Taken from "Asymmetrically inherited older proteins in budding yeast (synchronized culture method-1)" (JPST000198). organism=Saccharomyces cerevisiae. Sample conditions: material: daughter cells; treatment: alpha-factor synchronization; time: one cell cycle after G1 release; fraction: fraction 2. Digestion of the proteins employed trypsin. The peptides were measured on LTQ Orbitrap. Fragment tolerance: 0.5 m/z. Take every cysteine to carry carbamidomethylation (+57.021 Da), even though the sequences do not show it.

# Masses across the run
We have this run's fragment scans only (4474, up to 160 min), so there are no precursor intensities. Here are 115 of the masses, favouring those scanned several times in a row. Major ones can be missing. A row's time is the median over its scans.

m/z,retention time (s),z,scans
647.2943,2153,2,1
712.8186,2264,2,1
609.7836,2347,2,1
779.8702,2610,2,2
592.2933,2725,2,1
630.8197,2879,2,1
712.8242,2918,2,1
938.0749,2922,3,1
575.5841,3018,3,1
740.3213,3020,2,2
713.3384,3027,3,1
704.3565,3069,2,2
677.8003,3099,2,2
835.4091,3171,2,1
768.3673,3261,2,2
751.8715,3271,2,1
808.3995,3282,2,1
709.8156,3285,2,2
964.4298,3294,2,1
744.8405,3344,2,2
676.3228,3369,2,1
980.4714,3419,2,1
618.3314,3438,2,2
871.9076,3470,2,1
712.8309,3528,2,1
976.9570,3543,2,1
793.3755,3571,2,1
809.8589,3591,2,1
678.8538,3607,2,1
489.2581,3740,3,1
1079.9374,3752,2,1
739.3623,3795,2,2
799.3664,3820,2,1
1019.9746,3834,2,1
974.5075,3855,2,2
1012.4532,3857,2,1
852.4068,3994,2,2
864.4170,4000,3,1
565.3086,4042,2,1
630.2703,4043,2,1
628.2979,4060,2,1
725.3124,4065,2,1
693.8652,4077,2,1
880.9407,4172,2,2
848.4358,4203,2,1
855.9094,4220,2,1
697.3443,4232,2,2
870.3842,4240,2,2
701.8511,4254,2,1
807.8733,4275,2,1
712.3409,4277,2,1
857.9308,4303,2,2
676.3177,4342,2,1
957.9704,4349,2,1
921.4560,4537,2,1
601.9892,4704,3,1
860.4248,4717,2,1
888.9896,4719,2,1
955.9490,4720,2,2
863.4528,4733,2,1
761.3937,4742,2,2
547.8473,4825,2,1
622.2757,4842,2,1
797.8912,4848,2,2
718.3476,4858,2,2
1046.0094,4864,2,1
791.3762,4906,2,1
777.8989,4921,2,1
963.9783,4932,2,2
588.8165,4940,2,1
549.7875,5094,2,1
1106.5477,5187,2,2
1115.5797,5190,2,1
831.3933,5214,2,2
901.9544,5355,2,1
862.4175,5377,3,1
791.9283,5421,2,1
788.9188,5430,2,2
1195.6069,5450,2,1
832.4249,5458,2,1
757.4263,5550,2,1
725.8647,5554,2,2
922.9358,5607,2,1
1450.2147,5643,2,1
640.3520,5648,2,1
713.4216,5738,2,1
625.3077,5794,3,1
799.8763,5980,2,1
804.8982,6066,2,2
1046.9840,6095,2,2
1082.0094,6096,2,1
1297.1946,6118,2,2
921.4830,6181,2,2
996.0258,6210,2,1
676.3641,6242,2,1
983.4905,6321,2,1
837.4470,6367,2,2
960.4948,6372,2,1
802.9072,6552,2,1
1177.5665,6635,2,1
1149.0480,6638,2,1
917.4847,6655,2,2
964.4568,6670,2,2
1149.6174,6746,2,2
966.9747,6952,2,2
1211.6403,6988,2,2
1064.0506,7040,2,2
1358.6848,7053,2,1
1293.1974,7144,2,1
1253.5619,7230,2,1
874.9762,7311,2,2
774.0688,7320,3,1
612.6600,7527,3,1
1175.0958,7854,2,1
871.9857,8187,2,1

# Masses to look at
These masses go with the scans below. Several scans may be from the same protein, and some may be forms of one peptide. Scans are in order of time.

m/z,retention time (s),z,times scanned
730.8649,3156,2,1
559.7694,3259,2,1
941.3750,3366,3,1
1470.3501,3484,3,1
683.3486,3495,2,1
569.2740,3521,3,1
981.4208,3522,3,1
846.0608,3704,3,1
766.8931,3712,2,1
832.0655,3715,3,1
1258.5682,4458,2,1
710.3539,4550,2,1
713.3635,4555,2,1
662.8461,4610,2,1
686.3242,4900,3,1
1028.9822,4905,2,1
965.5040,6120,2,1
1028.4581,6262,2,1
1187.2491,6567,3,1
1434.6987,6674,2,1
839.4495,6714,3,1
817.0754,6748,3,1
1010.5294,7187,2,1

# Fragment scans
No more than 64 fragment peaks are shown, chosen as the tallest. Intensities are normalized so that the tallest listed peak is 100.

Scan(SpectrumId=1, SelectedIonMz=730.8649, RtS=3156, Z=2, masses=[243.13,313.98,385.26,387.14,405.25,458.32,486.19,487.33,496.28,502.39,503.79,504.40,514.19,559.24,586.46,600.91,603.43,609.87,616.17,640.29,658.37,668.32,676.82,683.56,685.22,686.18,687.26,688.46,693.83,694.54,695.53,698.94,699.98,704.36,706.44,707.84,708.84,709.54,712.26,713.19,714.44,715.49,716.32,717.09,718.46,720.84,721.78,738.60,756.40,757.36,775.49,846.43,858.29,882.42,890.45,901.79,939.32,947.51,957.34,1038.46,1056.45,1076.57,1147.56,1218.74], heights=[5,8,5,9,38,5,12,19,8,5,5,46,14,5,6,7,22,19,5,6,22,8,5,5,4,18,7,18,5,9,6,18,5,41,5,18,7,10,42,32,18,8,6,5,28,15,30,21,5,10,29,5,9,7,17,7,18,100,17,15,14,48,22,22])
Candidates:
1. LEAAEGDATVVTER, probability 99%
From: Heterogeneous nuclear rnp K-like protein 2 (HEK2, P38199)
Fragment matches: 243.13 b2, 385.26 b4, 387.14 y3-18, 405.25 y3, 487.33 y4-17, 496.28 b5-18, 504.40 y4, 514.19 b5, 586.46 y5-17, 600.91 y12-18^2+, 603.43 y5, 609.87 y12^2+, 658.37 a7, 668.32 b7-18, 704.36 y6, 721.78 precursor-18^2+, 757.36 b8, 775.49 y7, 858.29 b9, 890.45 y8, 947.51 y9, 957.34 b10, 1038.46 b11-18, 1056.45 b11, 1076.57 y10, 1147.56 y11, 1218.74 y12

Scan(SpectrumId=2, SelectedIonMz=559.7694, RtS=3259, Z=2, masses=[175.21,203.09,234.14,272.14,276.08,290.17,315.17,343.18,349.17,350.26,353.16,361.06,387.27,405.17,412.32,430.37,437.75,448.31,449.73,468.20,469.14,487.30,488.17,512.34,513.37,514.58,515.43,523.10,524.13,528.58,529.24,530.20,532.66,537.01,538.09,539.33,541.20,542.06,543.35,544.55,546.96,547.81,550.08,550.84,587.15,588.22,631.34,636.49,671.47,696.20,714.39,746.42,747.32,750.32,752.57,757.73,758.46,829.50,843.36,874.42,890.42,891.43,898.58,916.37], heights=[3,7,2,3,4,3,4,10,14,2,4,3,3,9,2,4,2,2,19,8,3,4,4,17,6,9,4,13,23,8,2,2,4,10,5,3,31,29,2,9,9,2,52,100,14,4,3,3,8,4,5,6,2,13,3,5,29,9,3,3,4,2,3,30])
Candidates:
1. SDSASFLEEK(+6.02), probability 99%
From: Heterogeneous nuclear rnp K-like protein 2 (HEK2, P38199)
Fragment matches: 203.09 b2, 272.14 b3-18, 290.17 b3, 343.18 b4-18, 448.31 b5, 449.73 y8-18^2+, 550.84 precursor-18^2+, 671.47 y5, 758.46 y6, 829.50 y7, 898.58 y8-18, 916.37 y8

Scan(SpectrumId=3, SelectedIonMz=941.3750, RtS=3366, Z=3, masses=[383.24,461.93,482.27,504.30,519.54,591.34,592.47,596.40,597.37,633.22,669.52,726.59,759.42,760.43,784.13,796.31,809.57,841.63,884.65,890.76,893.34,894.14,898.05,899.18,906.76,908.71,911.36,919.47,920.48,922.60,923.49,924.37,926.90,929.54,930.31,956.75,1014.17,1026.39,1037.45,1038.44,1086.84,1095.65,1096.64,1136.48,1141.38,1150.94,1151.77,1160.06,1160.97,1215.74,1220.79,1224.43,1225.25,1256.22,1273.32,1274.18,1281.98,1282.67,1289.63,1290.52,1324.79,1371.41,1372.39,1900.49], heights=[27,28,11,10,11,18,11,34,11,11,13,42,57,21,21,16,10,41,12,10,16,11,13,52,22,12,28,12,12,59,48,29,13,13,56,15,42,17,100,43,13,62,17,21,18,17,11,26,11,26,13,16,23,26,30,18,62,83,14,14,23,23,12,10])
Candidates:
1. MKDEEYDDDDDNSNVDYYNVAHR, probability 99%
From: Transcription regulatory protein SNF2 (SNF2, P22082)
Fragment matches: 383.24 y3, 461.93 y7^2+, 482.27 y4, 504.30 b4, 519.54 y8^2+, 596.40 y5, 597.37 y5 M+1, 633.22 b5, 669.52 y11^2+, 726.59 y12^2+, 759.42 y6, 760.43 y6 M+1, 784.13 y13^2+, 796.31 b6, 841.63 y14^2+, 893.34 b15^2+ or b7-18, 898.05 y22^3+, 899.18 y15^2+, 911.36 b7, 922.60 y7, 956.75 y16^2+, 1014.17 y17^2+, 1026.39 b8, 1037.45 y8, 1038.44 y8 M+1, 1095.65 y18^2+, 1136.48 y9, 1141.38 b9, 1150.94 y19-18^2+, 1160.06 y19^2+, 1215.74 y20-18^2+, 1220.79 b20^2+, 1224.43 y20^2+, 1256.22 b21^2+, 1281.98 y21^2+, 1324.79 b22^2+, 1371.41 b11, 1372.39 b11 M+1

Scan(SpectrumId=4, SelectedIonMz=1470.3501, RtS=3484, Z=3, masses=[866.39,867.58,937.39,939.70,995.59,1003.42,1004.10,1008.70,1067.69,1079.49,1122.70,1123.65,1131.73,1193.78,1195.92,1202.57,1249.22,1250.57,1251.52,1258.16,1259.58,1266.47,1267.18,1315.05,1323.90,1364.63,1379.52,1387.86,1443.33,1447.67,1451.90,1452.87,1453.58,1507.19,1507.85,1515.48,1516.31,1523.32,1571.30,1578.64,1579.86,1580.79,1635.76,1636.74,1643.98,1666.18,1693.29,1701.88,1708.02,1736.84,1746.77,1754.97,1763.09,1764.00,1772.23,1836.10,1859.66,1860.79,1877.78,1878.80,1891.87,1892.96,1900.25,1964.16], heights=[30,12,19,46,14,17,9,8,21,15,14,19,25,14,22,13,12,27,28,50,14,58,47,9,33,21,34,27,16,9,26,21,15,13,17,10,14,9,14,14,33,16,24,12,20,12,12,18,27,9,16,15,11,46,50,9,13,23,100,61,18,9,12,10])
Candidates:
1. QLQLQQQQQQQQQQQQQQQQPSDVDNGNAAASEENYPK, probability 85%
2. LQQLQQQQQQQQQQQQQQQQPSDVDNGNAAASEENYPK, probability 10%
From: Mitogen-activated protein kinase SLT2/MPK1 (SLT2, Q00772)
Fragment matches (best match): 866.39 y7, 867.58 y7 M+1, 937.39 y8, 939.70 y18^2+, 995.59 b8, 1003.42 y19^2+, 1067.69 y20^2+, 1079.49 y10, 1123.65 b9, 1131.73 y21^2+, 1202.57 b19^2+, 1250.57 y12, 1259.58 y23^2+, 1266.47 b20^2+, 1323.90 y24^2+, 1364.63 y13, 1387.86 y25^2+, 1451.90 y26^2+, 1507.85 b12, 1523.32 b25^2+, 1578.64 y15, 1579.86 y28^2+, 1635.76 b13, 1636.74 b13 M+1, 1643.98 y29^2+, 1708.02 y30^2+, 1736.84 b30^2+, 1764.00 b14, 1772.23 b31^2+ or y31^2+, 1836.10 y32^2+, 1860.79 y18-17, 1877.78 y18, 1878.80 y18 M+1, 1891.87 b15, 1892.96 b15 M+1, 1964.16 y34^2+

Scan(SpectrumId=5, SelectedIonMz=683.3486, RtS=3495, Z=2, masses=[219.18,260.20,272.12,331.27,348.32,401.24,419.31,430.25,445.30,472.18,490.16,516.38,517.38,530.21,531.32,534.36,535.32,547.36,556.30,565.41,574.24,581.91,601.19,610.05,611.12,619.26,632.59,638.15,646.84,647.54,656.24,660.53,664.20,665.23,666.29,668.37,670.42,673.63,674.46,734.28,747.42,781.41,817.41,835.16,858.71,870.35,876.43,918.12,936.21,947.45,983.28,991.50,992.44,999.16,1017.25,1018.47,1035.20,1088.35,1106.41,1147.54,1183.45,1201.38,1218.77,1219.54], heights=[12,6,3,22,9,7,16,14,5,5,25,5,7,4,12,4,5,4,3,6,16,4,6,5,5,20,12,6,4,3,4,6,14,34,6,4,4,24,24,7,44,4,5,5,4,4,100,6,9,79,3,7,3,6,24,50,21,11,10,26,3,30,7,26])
Candidates:
1. FAEAAEDTTVAIK, probability 99%
From: Mitogen-activated protein kinase SLT2/MPK1 (SLT2, Q00772)
Fragment matches: 219.18 b2, 260.20 y2, 331.27 y3, 401.24 b4-18, 419.31 b4, 430.25 y4, 472.18 b5-18, 490.16 b5, 531.32 y5, 574.24 y11^2+, 601.19 b6-18, 619.26 b6, 674.46 precursor-18^2+, 734.28 b7, 747.42 y7, 817.41 b8-18, 835.16 b8, 876.43 y8, 947.45 y9, 1018.47 y10, 1106.41 b11, 1147.54 y11, 1219.54 b12

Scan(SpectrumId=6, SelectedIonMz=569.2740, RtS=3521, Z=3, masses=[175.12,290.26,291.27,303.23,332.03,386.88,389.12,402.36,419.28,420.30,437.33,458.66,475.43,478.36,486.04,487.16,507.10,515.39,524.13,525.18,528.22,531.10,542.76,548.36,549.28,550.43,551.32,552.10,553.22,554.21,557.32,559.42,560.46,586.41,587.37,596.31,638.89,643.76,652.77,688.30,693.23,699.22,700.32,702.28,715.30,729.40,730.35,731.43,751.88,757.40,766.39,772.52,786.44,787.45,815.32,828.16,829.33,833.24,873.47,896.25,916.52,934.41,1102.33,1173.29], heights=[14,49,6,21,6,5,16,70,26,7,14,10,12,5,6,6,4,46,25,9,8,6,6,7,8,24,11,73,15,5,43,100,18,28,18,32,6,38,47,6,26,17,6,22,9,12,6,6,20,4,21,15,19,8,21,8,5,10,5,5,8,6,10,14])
Candidates:
1. EDMKDDVTGEALVQR, probability 99%
From: Adenylate kinase (ADK1, P07170)
Fragment matches: 175.12 y1, 303.23 y2, 386.88 y7^2+, 402.36 y3, 437.33 y8^2+, 458.66 b8-18^2+, 515.39 y4, 586.41 y5, 596.31 b11^2+, 643.76 b12-18^2+, 652.77 b12^2+, 702.28 b13^2+, 731.43 y13^2+, 757.40 b14-18^2+, 766.39 b14^2+, 772.52 y7, 833.24 b7, 873.47 y8, 934.41 b8

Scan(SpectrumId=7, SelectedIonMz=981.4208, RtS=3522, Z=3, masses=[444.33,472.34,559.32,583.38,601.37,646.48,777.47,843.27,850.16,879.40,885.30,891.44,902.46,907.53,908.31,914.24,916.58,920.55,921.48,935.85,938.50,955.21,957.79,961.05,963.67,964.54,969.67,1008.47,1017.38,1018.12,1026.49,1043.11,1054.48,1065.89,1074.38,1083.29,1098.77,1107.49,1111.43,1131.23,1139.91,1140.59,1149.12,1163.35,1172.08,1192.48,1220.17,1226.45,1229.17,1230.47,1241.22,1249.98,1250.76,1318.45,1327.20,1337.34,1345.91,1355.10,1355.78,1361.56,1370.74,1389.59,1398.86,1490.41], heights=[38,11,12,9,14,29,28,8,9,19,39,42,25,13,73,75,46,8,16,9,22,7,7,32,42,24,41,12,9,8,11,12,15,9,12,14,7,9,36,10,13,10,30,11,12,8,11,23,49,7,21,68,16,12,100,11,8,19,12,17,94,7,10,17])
Candidates:
1. TTSPVNEEDNKNEEEDGYNMSDPISK, probability 99%
From: Cleavage factor two protein 2 (CFT2, Q12102)
Fragment matches: 444.33 y4, 559.32 y5, 583.38 b6-17, 646.48 y6, 777.47 y7, 885.30 y23^3+, 891.44 y8, 907.53 b16-18^2+, 914.24 y24^3+, 916.58 b16^2+, 1026.49 b18^2+, 1043.11 y18^2+, 1054.48 y9, 1083.29 b19^2+, 1107.49 y19^2+, 1111.43 y10, 1149.12 b20^2+, 1172.08 y20^2+, 1192.48 b21^2+, 1220.17 y21-18^2+, 1226.45 y11, 1229.17 y21^2+, 1241.22 b22-18^2+, 1249.98 b22^2+, 1327.20 y23^2+, 1355.10 b24^2+, 1370.74 y24^2+, 1389.59 b25-18^2+, 1398.86 b25^2+

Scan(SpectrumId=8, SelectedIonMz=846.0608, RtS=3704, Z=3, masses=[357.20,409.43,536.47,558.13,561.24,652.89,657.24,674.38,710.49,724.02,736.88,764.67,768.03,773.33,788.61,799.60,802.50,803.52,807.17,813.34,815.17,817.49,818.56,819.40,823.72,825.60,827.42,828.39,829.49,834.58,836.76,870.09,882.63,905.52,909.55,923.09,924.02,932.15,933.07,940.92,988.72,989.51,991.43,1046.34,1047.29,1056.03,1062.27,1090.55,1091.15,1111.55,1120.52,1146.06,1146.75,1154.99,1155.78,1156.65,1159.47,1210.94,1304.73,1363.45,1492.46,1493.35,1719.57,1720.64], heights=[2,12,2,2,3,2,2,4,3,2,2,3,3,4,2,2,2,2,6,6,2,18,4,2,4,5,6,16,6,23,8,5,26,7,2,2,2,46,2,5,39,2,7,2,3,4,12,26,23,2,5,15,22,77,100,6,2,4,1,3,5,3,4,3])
Candidates:
1. VQEGFIVNDDDENEDPGTSISKK, probability 99%
From: Transcription elongation factor SPT6 (SPT6, P23615)
Fragment matches: 357.20 b3, 409.43 y8^2+, 561.24 b5, 652.89 y12^2+, 674.38 b6, 710.49 y13^2+, 768.03 y14^2+, 773.33 b7, 813.34 y22^3+, 817.49 y8, 818.56 y8 M+1, 825.60 y15^2+, 882.63 y16^2+, 932.15 y17^2+, 988.72 y18^2+, 1062.27 y19^2+, 1090.55 y20^2+, 1146.06 y21-18^2+, 1154.99 y21^2+, 1304.73 y12, 1719.57 b15, 1720.64 b15 M+1

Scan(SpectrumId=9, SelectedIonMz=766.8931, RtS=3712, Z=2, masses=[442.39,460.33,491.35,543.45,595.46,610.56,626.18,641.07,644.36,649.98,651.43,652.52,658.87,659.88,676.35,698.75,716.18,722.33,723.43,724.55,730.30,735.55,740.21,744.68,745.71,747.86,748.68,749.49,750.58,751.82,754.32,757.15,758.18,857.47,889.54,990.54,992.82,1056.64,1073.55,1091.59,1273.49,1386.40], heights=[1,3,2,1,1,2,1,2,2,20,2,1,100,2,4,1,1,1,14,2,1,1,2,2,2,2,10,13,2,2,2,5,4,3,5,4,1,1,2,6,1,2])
Candidates:
1. TDPQTTNVTDSIIK, probability 99%
From: Phenylalanine--tRNA ligase, mitochondrial (MSF1, P08425)
Fragment matches: 460.33 y4, 644.36 b6, 649.98 y12-18^2+, 658.87 y12^2+, 676.35 y6, 857.47 b8, 889.54 y8, 990.54 y9, 1091.59 y10

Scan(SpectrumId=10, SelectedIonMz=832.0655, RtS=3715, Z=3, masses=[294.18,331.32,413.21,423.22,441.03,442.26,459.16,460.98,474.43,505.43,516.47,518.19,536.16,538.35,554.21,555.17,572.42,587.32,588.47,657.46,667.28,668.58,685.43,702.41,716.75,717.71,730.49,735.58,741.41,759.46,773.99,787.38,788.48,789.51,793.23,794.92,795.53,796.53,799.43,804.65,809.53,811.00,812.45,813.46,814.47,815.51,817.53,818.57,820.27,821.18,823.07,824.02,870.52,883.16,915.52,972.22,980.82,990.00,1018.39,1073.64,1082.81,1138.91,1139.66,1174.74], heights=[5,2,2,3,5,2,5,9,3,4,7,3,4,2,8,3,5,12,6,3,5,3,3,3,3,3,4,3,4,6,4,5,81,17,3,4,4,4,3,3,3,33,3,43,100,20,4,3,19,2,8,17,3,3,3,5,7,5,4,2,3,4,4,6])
Candidates:
1. ESLENDKEQESDTTASTLGQIAK, probability 90%
From: Oxysterol-binding protein homolog 2 (OSH2, Q12451)
Fragment matches: 331.32 y3, 516.47 y5, 730.49 y7, 817.53 y8, 818.57 y8 M+1, 870.52 y9-18, 990.00 b18^2+

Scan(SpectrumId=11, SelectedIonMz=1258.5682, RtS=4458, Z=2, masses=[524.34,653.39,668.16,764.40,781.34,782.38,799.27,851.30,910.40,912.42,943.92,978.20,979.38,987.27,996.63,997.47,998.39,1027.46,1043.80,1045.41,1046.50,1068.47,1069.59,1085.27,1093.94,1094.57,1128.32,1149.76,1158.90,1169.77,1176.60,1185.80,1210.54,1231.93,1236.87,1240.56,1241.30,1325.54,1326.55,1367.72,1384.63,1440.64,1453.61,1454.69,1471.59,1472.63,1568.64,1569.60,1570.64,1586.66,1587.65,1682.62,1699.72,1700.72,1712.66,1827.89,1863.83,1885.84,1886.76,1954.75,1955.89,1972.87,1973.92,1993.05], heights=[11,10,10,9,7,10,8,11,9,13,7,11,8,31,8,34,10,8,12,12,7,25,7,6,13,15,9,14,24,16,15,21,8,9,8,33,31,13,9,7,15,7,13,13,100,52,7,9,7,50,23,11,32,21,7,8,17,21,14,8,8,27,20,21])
Candidates:
1. AEETISWLDSNTTASKEEFDDK, probability 99%
From: Heat shock protein SSA1 (SSA1, P10591)
Fragment matches: 524.34 y4, 653.39 y5, 782.38 y6, 799.27 b7-18, 910.40 y7, 912.42 b8-18, 943.92 y16^2+, 987.27 y17^2+, 997.47 y8, 998.39 y8 M+1, 1027.46 b9-18, 1043.80 y18^2+, 1045.41 b9, 1046.50 b9 M+1, 1068.47 y9, 1069.59 y9 M+1, 1093.94 y19^2+, 1149.76 y20-18^2+, 1367.72 y12-17, 1384.63 y12, 1453.61 y13-18, 1454.69 y13-18 M+1, 1471.59 y13, 1472.63 y13 M+1, 1568.64 y14-18, 1569.60 y14-17, 1570.64 y14-17 M+1, 1586.66 y14, 1587.65 y14 M+1, 1699.72 y15, 1700.72 y15 M+1, 1863.83 b17, 1885.84 y16, 1886.76 y16 M+1, 1954.75 y17-18, 1972.87 y17, 1973.92 y17 M+1

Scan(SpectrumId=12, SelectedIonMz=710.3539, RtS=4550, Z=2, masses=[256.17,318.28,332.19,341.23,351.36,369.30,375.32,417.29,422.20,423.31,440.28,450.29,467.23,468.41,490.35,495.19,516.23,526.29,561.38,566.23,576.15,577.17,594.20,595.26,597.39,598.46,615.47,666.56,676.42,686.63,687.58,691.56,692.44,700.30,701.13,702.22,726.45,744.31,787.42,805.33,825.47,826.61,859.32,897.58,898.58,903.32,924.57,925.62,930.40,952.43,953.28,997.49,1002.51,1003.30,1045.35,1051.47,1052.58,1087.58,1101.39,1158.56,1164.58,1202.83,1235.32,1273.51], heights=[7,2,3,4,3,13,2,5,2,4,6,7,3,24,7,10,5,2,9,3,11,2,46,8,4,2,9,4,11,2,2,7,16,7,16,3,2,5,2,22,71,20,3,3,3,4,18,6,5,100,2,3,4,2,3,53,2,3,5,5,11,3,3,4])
Candidates:
1. SPALVFEDADLDK, probability 99%
From: Aldehyde dehydrogenase [NAD(P)+] 1 (ALD2, P47771) (or a close relative)
Fragment matches: 256.17 b3, 341.23 a4, 351.36 b4-18, 369.30 b4, 375.32 y3, 440.28 a5, 450.29 b5-18, 468.41 b5, 490.35 y4, 526.29 y9^2+, 561.38 y5, 597.39 b6-18, 598.46 b6-18 M+1, 615.47 b6, 676.42 y6, 701.13 precursor-18^2+, 726.45 b7-18, 787.42 y7-18, 805.33 y7, 930.40 b9, 952.43 y8, 953.28 y8 M+1, 1051.47 y9, 1052.58 y9 M+1, 1158.56 b11, 1164.58 y10

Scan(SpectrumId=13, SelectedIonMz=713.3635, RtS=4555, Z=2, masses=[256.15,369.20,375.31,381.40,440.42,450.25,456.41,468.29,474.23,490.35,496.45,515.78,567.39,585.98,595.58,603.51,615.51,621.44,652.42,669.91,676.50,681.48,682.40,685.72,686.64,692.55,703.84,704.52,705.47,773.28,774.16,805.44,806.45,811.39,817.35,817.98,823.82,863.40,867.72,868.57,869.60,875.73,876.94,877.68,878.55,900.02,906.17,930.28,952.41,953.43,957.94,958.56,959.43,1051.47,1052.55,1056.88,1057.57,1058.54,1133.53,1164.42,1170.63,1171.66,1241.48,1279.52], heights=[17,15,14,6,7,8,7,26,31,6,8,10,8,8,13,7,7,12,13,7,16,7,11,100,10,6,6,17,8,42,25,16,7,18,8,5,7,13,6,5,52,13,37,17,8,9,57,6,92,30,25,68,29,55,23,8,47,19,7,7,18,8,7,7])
Against scan 12, the neutral mass is about 6.02 Da heavier. The peaks in common include that scan's b3, b4, b5 and b6. Moved by the same mass: scan 12's y3 to 381.40, y4 to 496.45, y5 to 567.39, y6 to 682.40, y7 to 811.39.
Candidates:
1. SPALVFEDADLDK(+6.02), probability 99%
From: Aldehyde dehydrogenase [NAD(P)+] 1 (ALD2, P47771) (or a close relative)
Fragment matches: 256.15 b3, 369.20 b4, 381.40 y3, 440.42 a5, 450.25 b5-18, 468.29 b5, 496.45 y4, 567.39 y5, 585.98 y10^2+, 615.51 b6, 621.44 y11^2+, 669.91 y12^2+, 682.40 y6, 704.52 precursor-18^2+, 811.39 y7, 958.56 y8, 959.43 y8 M+1, 1057.57 y9, 1058.54 y9 M+1, 1170.63 y10, 1171.66 y10 M+1

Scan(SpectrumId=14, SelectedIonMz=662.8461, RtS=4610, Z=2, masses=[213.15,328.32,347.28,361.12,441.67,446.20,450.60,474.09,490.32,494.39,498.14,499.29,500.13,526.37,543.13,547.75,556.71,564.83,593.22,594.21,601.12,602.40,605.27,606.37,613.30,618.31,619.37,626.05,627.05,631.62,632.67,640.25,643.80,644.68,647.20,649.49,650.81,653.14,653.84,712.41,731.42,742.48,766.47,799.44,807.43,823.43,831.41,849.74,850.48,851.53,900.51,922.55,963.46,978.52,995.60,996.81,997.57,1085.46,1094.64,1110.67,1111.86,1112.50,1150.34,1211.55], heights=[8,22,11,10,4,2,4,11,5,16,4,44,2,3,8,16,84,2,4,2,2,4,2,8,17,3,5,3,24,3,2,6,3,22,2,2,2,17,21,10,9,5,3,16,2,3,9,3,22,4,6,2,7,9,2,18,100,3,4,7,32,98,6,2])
Candidates:
1. IVDPTGELFGDR(+6.02), probability 99%
From: RNA polymerase II subunit A C-terminal domain phosphatase (FCP1, Q03254)
Fragment matches: 213.15 b2, 328.32 b3, 499.29 y9^2+, 526.37 b5, 556.71 y10^2+, 606.37 y11^2+, 613.30 y5, 653.84 precursor-18^2+, 712.41 b7, 742.48 y6, 799.44 y7, 807.43 b8-18, 900.51 y8, 997.57 y9, 1094.64 y10-18, 1112.50 y10, 1211.55 y11

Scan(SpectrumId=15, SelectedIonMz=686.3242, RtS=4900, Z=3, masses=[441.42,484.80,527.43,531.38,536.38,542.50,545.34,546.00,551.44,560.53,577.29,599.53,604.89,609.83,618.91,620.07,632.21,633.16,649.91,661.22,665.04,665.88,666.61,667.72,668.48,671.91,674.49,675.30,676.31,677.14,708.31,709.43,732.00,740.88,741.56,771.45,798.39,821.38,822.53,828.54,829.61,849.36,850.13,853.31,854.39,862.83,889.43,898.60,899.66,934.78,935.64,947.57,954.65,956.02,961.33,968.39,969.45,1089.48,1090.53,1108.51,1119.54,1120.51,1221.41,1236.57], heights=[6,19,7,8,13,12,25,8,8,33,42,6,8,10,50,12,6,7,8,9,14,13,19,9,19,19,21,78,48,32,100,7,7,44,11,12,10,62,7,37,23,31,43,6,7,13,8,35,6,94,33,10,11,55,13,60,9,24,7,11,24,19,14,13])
Candidates:
1. KVADLSDCSLFIMDEADK, probability 99%
From: ATP-dependent RNA helicase DHH1 (DHH1, P39517)
Fragment matches: 484.80 y8^2+, 527.43 b5, 536.38 b10-18^2+, 545.34 b10^2+, 577.29 y5, 609.83 b11-18^2+, 618.91 b11^2+, 665.04 y11^2+, 675.30 b12^2+, 708.31 y6, 709.43 y6 M+1, 732.00 b13-18^2+, 740.88 b13^2+, 798.39 b14^2+, 821.38 y7, 862.83 b15^2+, 889.43 b8, 898.60 b16^2+, 956.02 b17^2+, 968.39 y8, 969.45 y8 M+1, 1089.48 b10, 1090.53 b10 M+1, 1236.57 b11

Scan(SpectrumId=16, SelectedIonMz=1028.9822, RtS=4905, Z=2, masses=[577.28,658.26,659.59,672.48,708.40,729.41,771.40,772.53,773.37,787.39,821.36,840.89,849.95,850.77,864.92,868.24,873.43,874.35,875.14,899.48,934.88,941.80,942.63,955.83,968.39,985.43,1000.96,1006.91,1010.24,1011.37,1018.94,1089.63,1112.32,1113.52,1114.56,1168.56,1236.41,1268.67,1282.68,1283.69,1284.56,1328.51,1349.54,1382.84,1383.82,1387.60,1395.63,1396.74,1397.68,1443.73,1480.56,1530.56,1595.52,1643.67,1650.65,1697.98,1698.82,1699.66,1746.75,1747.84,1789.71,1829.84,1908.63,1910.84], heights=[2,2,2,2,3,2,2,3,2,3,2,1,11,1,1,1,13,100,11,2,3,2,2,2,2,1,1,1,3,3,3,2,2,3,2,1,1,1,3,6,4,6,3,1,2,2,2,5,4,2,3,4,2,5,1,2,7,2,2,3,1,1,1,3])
Same neutral mass as scan 15, at another charge and at about the same time. Recurring here: scan 15's b10, y6, y7 and y8.
Candidates:
1. KVADLSDCSLFIMDEADK, probability 90%
From: ATP-dependent RNA helicase DHH1 (DHH1, P39517)
Fragment matches: 708.40 y6, 821.36 y7, 968.39 y8, 1089.63 b10, 1328.51 y11, 1349.54 b12, 1480.56 b13, 1530.56 y13, 1643.67 y14

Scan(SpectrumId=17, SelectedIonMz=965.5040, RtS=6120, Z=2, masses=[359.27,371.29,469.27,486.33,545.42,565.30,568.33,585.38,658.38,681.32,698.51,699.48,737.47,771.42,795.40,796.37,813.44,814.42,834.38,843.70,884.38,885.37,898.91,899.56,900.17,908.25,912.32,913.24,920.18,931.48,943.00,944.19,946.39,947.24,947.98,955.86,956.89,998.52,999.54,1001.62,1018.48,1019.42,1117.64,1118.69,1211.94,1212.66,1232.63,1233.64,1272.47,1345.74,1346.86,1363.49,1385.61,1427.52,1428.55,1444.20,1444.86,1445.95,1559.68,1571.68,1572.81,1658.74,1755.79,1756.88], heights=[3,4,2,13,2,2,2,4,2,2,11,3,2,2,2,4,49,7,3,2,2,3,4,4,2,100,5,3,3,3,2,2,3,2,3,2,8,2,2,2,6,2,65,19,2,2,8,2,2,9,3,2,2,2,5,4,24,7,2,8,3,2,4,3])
Candidates:
1. DRVDVIDVSCIIGEAIR, probability 99%
From: Ribose-phosphate pyrophosphokinase 5 (PRS5, Q12265)
Fragment matches: 359.27 y3, 371.29 b3, 469.27 b4-17, 486.33 b4, 545.42 y5, 568.33 b5-17, 585.38 b5, 658.38 y6, 698.51 b6, 699.48 b6 M+1, 771.42 y7, 795.40 b7-18, 796.37 b7-17, 813.44 b7, 814.42 b7 M+1, 908.25 y16^2+, 912.32 b8, 913.24 b8 M+1, 931.48 y8, 1018.48 y9, 1019.42 y9 M+1, 1117.64 y10, 1118.69 y10 M+1, 1232.63 y11, 1233.64 y11 M+1, 1345.74 y12, 1346.86 y12 M+1, 1385.61 b12, 1444.86 y13, 1445.95 y13 M+1, 1571.68 b14, 1572.81 b14 M+1, 1658.74 y15, 1755.79 b16, 1756.88 b16 M+1

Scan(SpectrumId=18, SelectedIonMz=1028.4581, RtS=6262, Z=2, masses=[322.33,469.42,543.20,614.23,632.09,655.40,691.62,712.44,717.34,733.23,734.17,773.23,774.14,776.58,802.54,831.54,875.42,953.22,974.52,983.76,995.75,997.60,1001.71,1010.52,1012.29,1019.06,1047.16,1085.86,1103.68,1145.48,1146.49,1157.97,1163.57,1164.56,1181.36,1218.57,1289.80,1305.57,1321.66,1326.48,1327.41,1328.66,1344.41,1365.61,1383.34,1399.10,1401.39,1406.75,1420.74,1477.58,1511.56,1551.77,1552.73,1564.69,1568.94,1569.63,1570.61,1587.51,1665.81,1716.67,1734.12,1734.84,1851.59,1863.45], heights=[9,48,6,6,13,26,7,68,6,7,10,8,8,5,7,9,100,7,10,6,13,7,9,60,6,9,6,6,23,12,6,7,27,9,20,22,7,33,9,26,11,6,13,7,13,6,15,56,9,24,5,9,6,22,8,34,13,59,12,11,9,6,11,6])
Candidates:
1. EFNTSATSDEVYGWFFR, probability 99%
From: Family of serine hydrolases 3 (FSH3, Q99369)
Fragment matches: 322.33 y2, 469.42 y3, 543.20 y8-18^2+, 632.09 b6-18, 655.40 y4, 712.44 y5, 733.23 b7-18, 734.17 b7-17, 875.42 y6, 953.22 b9, 974.52 y7, 1103.68 y8, 1163.57 b11-18, 1181.36 b11, 1218.57 y9, 1305.57 y10, 1326.48 b12-18, 1327.41 b12-18 M+1, 1344.41 b12, 1401.39 b13, 1406.75 y11, 1477.58 y12, 1564.69 y13, 1569.63 b14-18, 1587.51 b14, 1665.81 y14, 1716.67 b15-18, 1734.84 b15

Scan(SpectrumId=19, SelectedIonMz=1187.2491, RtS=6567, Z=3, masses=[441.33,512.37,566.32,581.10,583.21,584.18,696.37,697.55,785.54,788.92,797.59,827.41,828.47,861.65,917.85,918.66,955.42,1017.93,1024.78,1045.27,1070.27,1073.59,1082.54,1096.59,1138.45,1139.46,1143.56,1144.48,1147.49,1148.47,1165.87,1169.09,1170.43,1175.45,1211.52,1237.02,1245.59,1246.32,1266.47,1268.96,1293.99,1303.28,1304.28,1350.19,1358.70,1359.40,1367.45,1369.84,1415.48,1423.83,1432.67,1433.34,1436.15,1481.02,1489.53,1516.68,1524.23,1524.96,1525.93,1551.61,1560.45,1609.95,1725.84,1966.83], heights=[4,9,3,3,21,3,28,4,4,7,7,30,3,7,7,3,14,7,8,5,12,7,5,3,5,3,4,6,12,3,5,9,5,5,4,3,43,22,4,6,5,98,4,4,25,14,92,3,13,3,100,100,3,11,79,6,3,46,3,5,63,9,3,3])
Candidates:
1. DPEVAAIMQDPVMQSILQQAQQNPAALQEHMK, probability 99%
From: Heat shock protein STI1 (STI1, P15705)
Fragment matches: 441.33 b4, 512.37 b5, 583.21 b6, 584.18 b6 M+1, 696.37 b7, 697.55 b7 M+1, 785.54 y6, 797.59 y14^2+, 827.41 b8, 828.47 b8 M+1, 861.65 y15^2+, 917.85 y16^2+, 955.42 b9, 1017.93 y18^2+, 1070.27 b10, 1147.49 y20^2+ or b21^2+, 1211.52 b22^2+, 1245.59 y22^2+, 1303.28 y23^2+, 1367.45 y24^2+, 1423.83 y25-18^2+, 1432.67 y25^2+, 1489.53 y26^2+, 1524.96 y27^2+, 1560.45 y28^2+, 1609.95 y29^2+, 1725.84 b16, 1966.83 b18

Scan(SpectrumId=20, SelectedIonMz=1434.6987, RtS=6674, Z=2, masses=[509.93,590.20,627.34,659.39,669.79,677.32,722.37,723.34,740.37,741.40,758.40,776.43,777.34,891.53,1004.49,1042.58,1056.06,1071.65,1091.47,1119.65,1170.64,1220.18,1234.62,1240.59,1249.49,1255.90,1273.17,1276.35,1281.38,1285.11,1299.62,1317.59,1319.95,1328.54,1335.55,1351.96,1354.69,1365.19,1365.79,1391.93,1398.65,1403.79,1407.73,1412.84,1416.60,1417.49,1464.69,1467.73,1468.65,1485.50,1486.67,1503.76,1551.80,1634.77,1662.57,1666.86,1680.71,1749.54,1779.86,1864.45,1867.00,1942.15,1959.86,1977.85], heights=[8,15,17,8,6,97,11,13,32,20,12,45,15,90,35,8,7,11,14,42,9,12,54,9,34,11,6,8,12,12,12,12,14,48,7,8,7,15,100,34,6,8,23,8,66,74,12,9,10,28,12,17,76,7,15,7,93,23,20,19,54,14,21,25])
Candidates:
1. VLSANTTAPFSVESVMDDIDVSSQLSR, probability 99%
From: Heat shock protein homolog SSE2 (SSE2, P32590)
Fragment matches: 590.20 y5, 677.32 y6, 740.37 b8-18, 758.40 b8, 776.43 y7, 777.34 y7 M+1, 891.53 y8, 1004.49 y9, 1056.06 y19^2+, 1071.65 b11-18, 1091.47 y20^2+, 1119.65 y10, 1170.64 b12-18, 1234.62 y11, 1240.59 y23-18^2+, 1249.49 y23^2+, 1276.35 y24-18^2+, 1285.11 y24^2+, 1299.62 b13-18, 1317.59 b13, 1328.54 y25^2+, 1365.79 y12, 1464.69 y13, 1503.76 b15, 1551.80 y14, 1634.77 b16, 1680.71 y15, 1779.86 y16, 1867.00 y17, 1959.86 b19-18, 1977.85 b19

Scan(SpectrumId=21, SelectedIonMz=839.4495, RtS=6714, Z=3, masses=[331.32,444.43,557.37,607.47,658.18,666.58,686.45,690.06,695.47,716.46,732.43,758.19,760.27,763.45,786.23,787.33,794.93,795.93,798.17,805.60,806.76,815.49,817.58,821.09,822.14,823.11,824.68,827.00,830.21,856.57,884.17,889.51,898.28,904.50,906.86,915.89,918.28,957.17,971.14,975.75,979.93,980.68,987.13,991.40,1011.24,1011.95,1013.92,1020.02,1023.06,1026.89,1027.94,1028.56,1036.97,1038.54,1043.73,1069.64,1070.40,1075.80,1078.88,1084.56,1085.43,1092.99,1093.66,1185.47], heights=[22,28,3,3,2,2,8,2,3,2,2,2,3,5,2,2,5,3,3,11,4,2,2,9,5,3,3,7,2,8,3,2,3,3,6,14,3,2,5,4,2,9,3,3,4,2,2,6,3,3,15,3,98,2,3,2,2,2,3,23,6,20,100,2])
Candidates:
1. ENEGINK(+6.02)DDPFLFSVLEIIPSK(+6.02), probability 35%
2. MSLMVKQADEIEQILVHKFTR, probability 5%
From: Elongation factor 1 alpha-like protein (HBS1, P32769), if the peptide is right
Fragment matches (best match): 805.60 y7, 806.76 y7 M+1, 856.57 b15^2+

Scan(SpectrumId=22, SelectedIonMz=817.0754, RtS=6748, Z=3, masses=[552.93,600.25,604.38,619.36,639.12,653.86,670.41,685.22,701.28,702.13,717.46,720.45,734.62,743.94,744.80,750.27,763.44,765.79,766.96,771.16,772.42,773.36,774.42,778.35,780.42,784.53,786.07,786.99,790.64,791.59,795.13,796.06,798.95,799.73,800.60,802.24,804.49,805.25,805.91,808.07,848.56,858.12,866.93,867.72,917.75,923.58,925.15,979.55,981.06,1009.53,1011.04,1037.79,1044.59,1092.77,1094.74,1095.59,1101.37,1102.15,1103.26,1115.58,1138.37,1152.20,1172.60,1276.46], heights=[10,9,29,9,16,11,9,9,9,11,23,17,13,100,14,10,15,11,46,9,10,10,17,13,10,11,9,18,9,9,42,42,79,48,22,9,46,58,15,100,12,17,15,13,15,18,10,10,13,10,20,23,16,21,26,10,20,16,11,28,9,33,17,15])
Candidates:
1. QEHPEEPGSLISDLLSLDLDNK, probability 99%
From: Polyphosphatidylinositol phosphatase INP53 (INP53, Q12271)
Fragment matches: 552.93 b10^2+, 604.38 y5, 717.46 y6, 750.27 b6, 766.96 b14^2+, 802.24 y15^2+, 804.49 y7, 866.93 b16^2+, 917.75 y8, 923.58 b17^2+, 979.55 y18^2+, 981.06 b18^2+, 1037.79 b19^2+, 1152.20 b21^2+

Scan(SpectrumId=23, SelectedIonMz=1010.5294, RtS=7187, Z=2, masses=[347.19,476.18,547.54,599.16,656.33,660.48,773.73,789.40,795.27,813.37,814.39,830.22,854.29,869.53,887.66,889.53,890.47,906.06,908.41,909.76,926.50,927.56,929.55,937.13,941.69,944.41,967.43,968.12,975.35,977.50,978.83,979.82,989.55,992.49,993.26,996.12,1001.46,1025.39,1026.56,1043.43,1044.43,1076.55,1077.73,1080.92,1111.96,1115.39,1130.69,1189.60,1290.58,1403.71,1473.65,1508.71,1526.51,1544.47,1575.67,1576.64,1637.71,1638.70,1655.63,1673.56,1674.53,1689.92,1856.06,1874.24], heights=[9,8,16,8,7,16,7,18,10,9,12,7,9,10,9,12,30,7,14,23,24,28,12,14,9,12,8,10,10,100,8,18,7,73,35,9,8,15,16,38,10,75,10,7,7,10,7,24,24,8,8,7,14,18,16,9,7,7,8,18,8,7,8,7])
Candidates:
1. ELMNELTLVSTELAESIK, probability 99%
From: Uncharacterized protein YMR124W (YMR124W, P39523)
Fragment matches: 347.19 y3, 476.18 y4, 599.16 b5-18, 660.48 y6, 789.40 y7, 813.37 b7-18, 814.39 b7-17, 889.53 y16^2+, 890.47 y8, 926.50 b8-18, 937.13 y17-18^2+, 944.41 b8, 977.50 y9, 1001.46 precursor-18^2+, 1025.39 b9-18, 1026.56 b9-17, 1043.43 b9, 1044.43 b9 M+1, 1076.55 y10, 1077.73 y10 M+1, 1130.69 b10, 1189.60 y11, 1290.58 y12, 1403.71 y13, 1473.65 b13, 1655.63 b15-18, 1856.06 b17-18

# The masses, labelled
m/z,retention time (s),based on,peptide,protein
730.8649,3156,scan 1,LEAAEGDATVVTER,HEK2
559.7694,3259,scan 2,SDSASFLEEK(+6.02),HEK2
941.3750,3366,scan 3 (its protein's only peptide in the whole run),MKDEEYDDDDDNSNVDYYNVAHR,SNF2 (rests on one peptide)
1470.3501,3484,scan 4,QLQLQQQQQQQQQQQQQQQQPSDVDNGNAAASEENYPK,SLT2
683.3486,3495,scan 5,FAEAAEDTTVAIK,SLT2
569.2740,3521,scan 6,EDMKDDVTGEALVQR,ADK1
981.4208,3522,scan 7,TTSPVNEEDNKNEEEDGYNMSDPISK,CFT2
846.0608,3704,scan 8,VQEGFIVNDDDENEDPGTSISKK,SPT6
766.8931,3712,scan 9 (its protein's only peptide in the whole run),TDPQTTNVTDSIIK,MSF1 (rests on one peptide)
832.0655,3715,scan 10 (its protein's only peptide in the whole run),ESLENDKEQESDTTASTLGQIAK,OSH2 (rests on one peptide)
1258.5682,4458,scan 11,AEETISWLDSNTTASKEEFDDK,SSA1
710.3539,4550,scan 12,SPALVFEDADLDK,ALD2 (or a close relative)
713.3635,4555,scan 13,SPALVFEDADLDK(+6.02),ALD2 (or a close relative)
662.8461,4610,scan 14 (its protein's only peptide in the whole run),IVDPTGELFGDR(+6.02),FCP1 (rests on one peptide)
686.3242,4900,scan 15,KVADLSDCSLFIMDEADK,DHH1
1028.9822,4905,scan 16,KVADLSDCSLFIMDEADK,DHH1
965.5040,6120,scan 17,DRVDVIDVSCIIGEAIR,PRS5
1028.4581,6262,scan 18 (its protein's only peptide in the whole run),EFNTSATSDEVYGWFFR,FSH3 (rests on one peptide)
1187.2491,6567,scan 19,DPEVAAIMQDPVMQSILQQAQQNPAALQEHMK,STI1
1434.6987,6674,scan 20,VLSANTTAPFSVESVMDDIDVSSQLSR,SSE2
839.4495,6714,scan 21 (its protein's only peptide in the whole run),ENEGINK(+6.02)DDPFLFSVLEIIPSK(+6.02) (only a guess),"HBS1, if the peptide is right (rests on one peptide)"
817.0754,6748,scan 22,QEHPEEPGSLISDLLSLDLDNK,INP53
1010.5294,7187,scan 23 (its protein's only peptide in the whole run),ELMNELTLVSTELAESIK,YMR124W (rests on one peptide)

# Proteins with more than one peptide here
- Scans 1 and 2: 2 peptides of Heterogeneous nuclear rnp K-like protein 2 (HEK2, P38199). These scans cover residues 344-367 of its 381 residues.
- Scans 4 and 5: 2 peptides of Mitogen-activated protein kinase SLT2/MPK1 (SLT2, Q00772). These scans cover residues 42-54 and 372-409 of its 484 residues.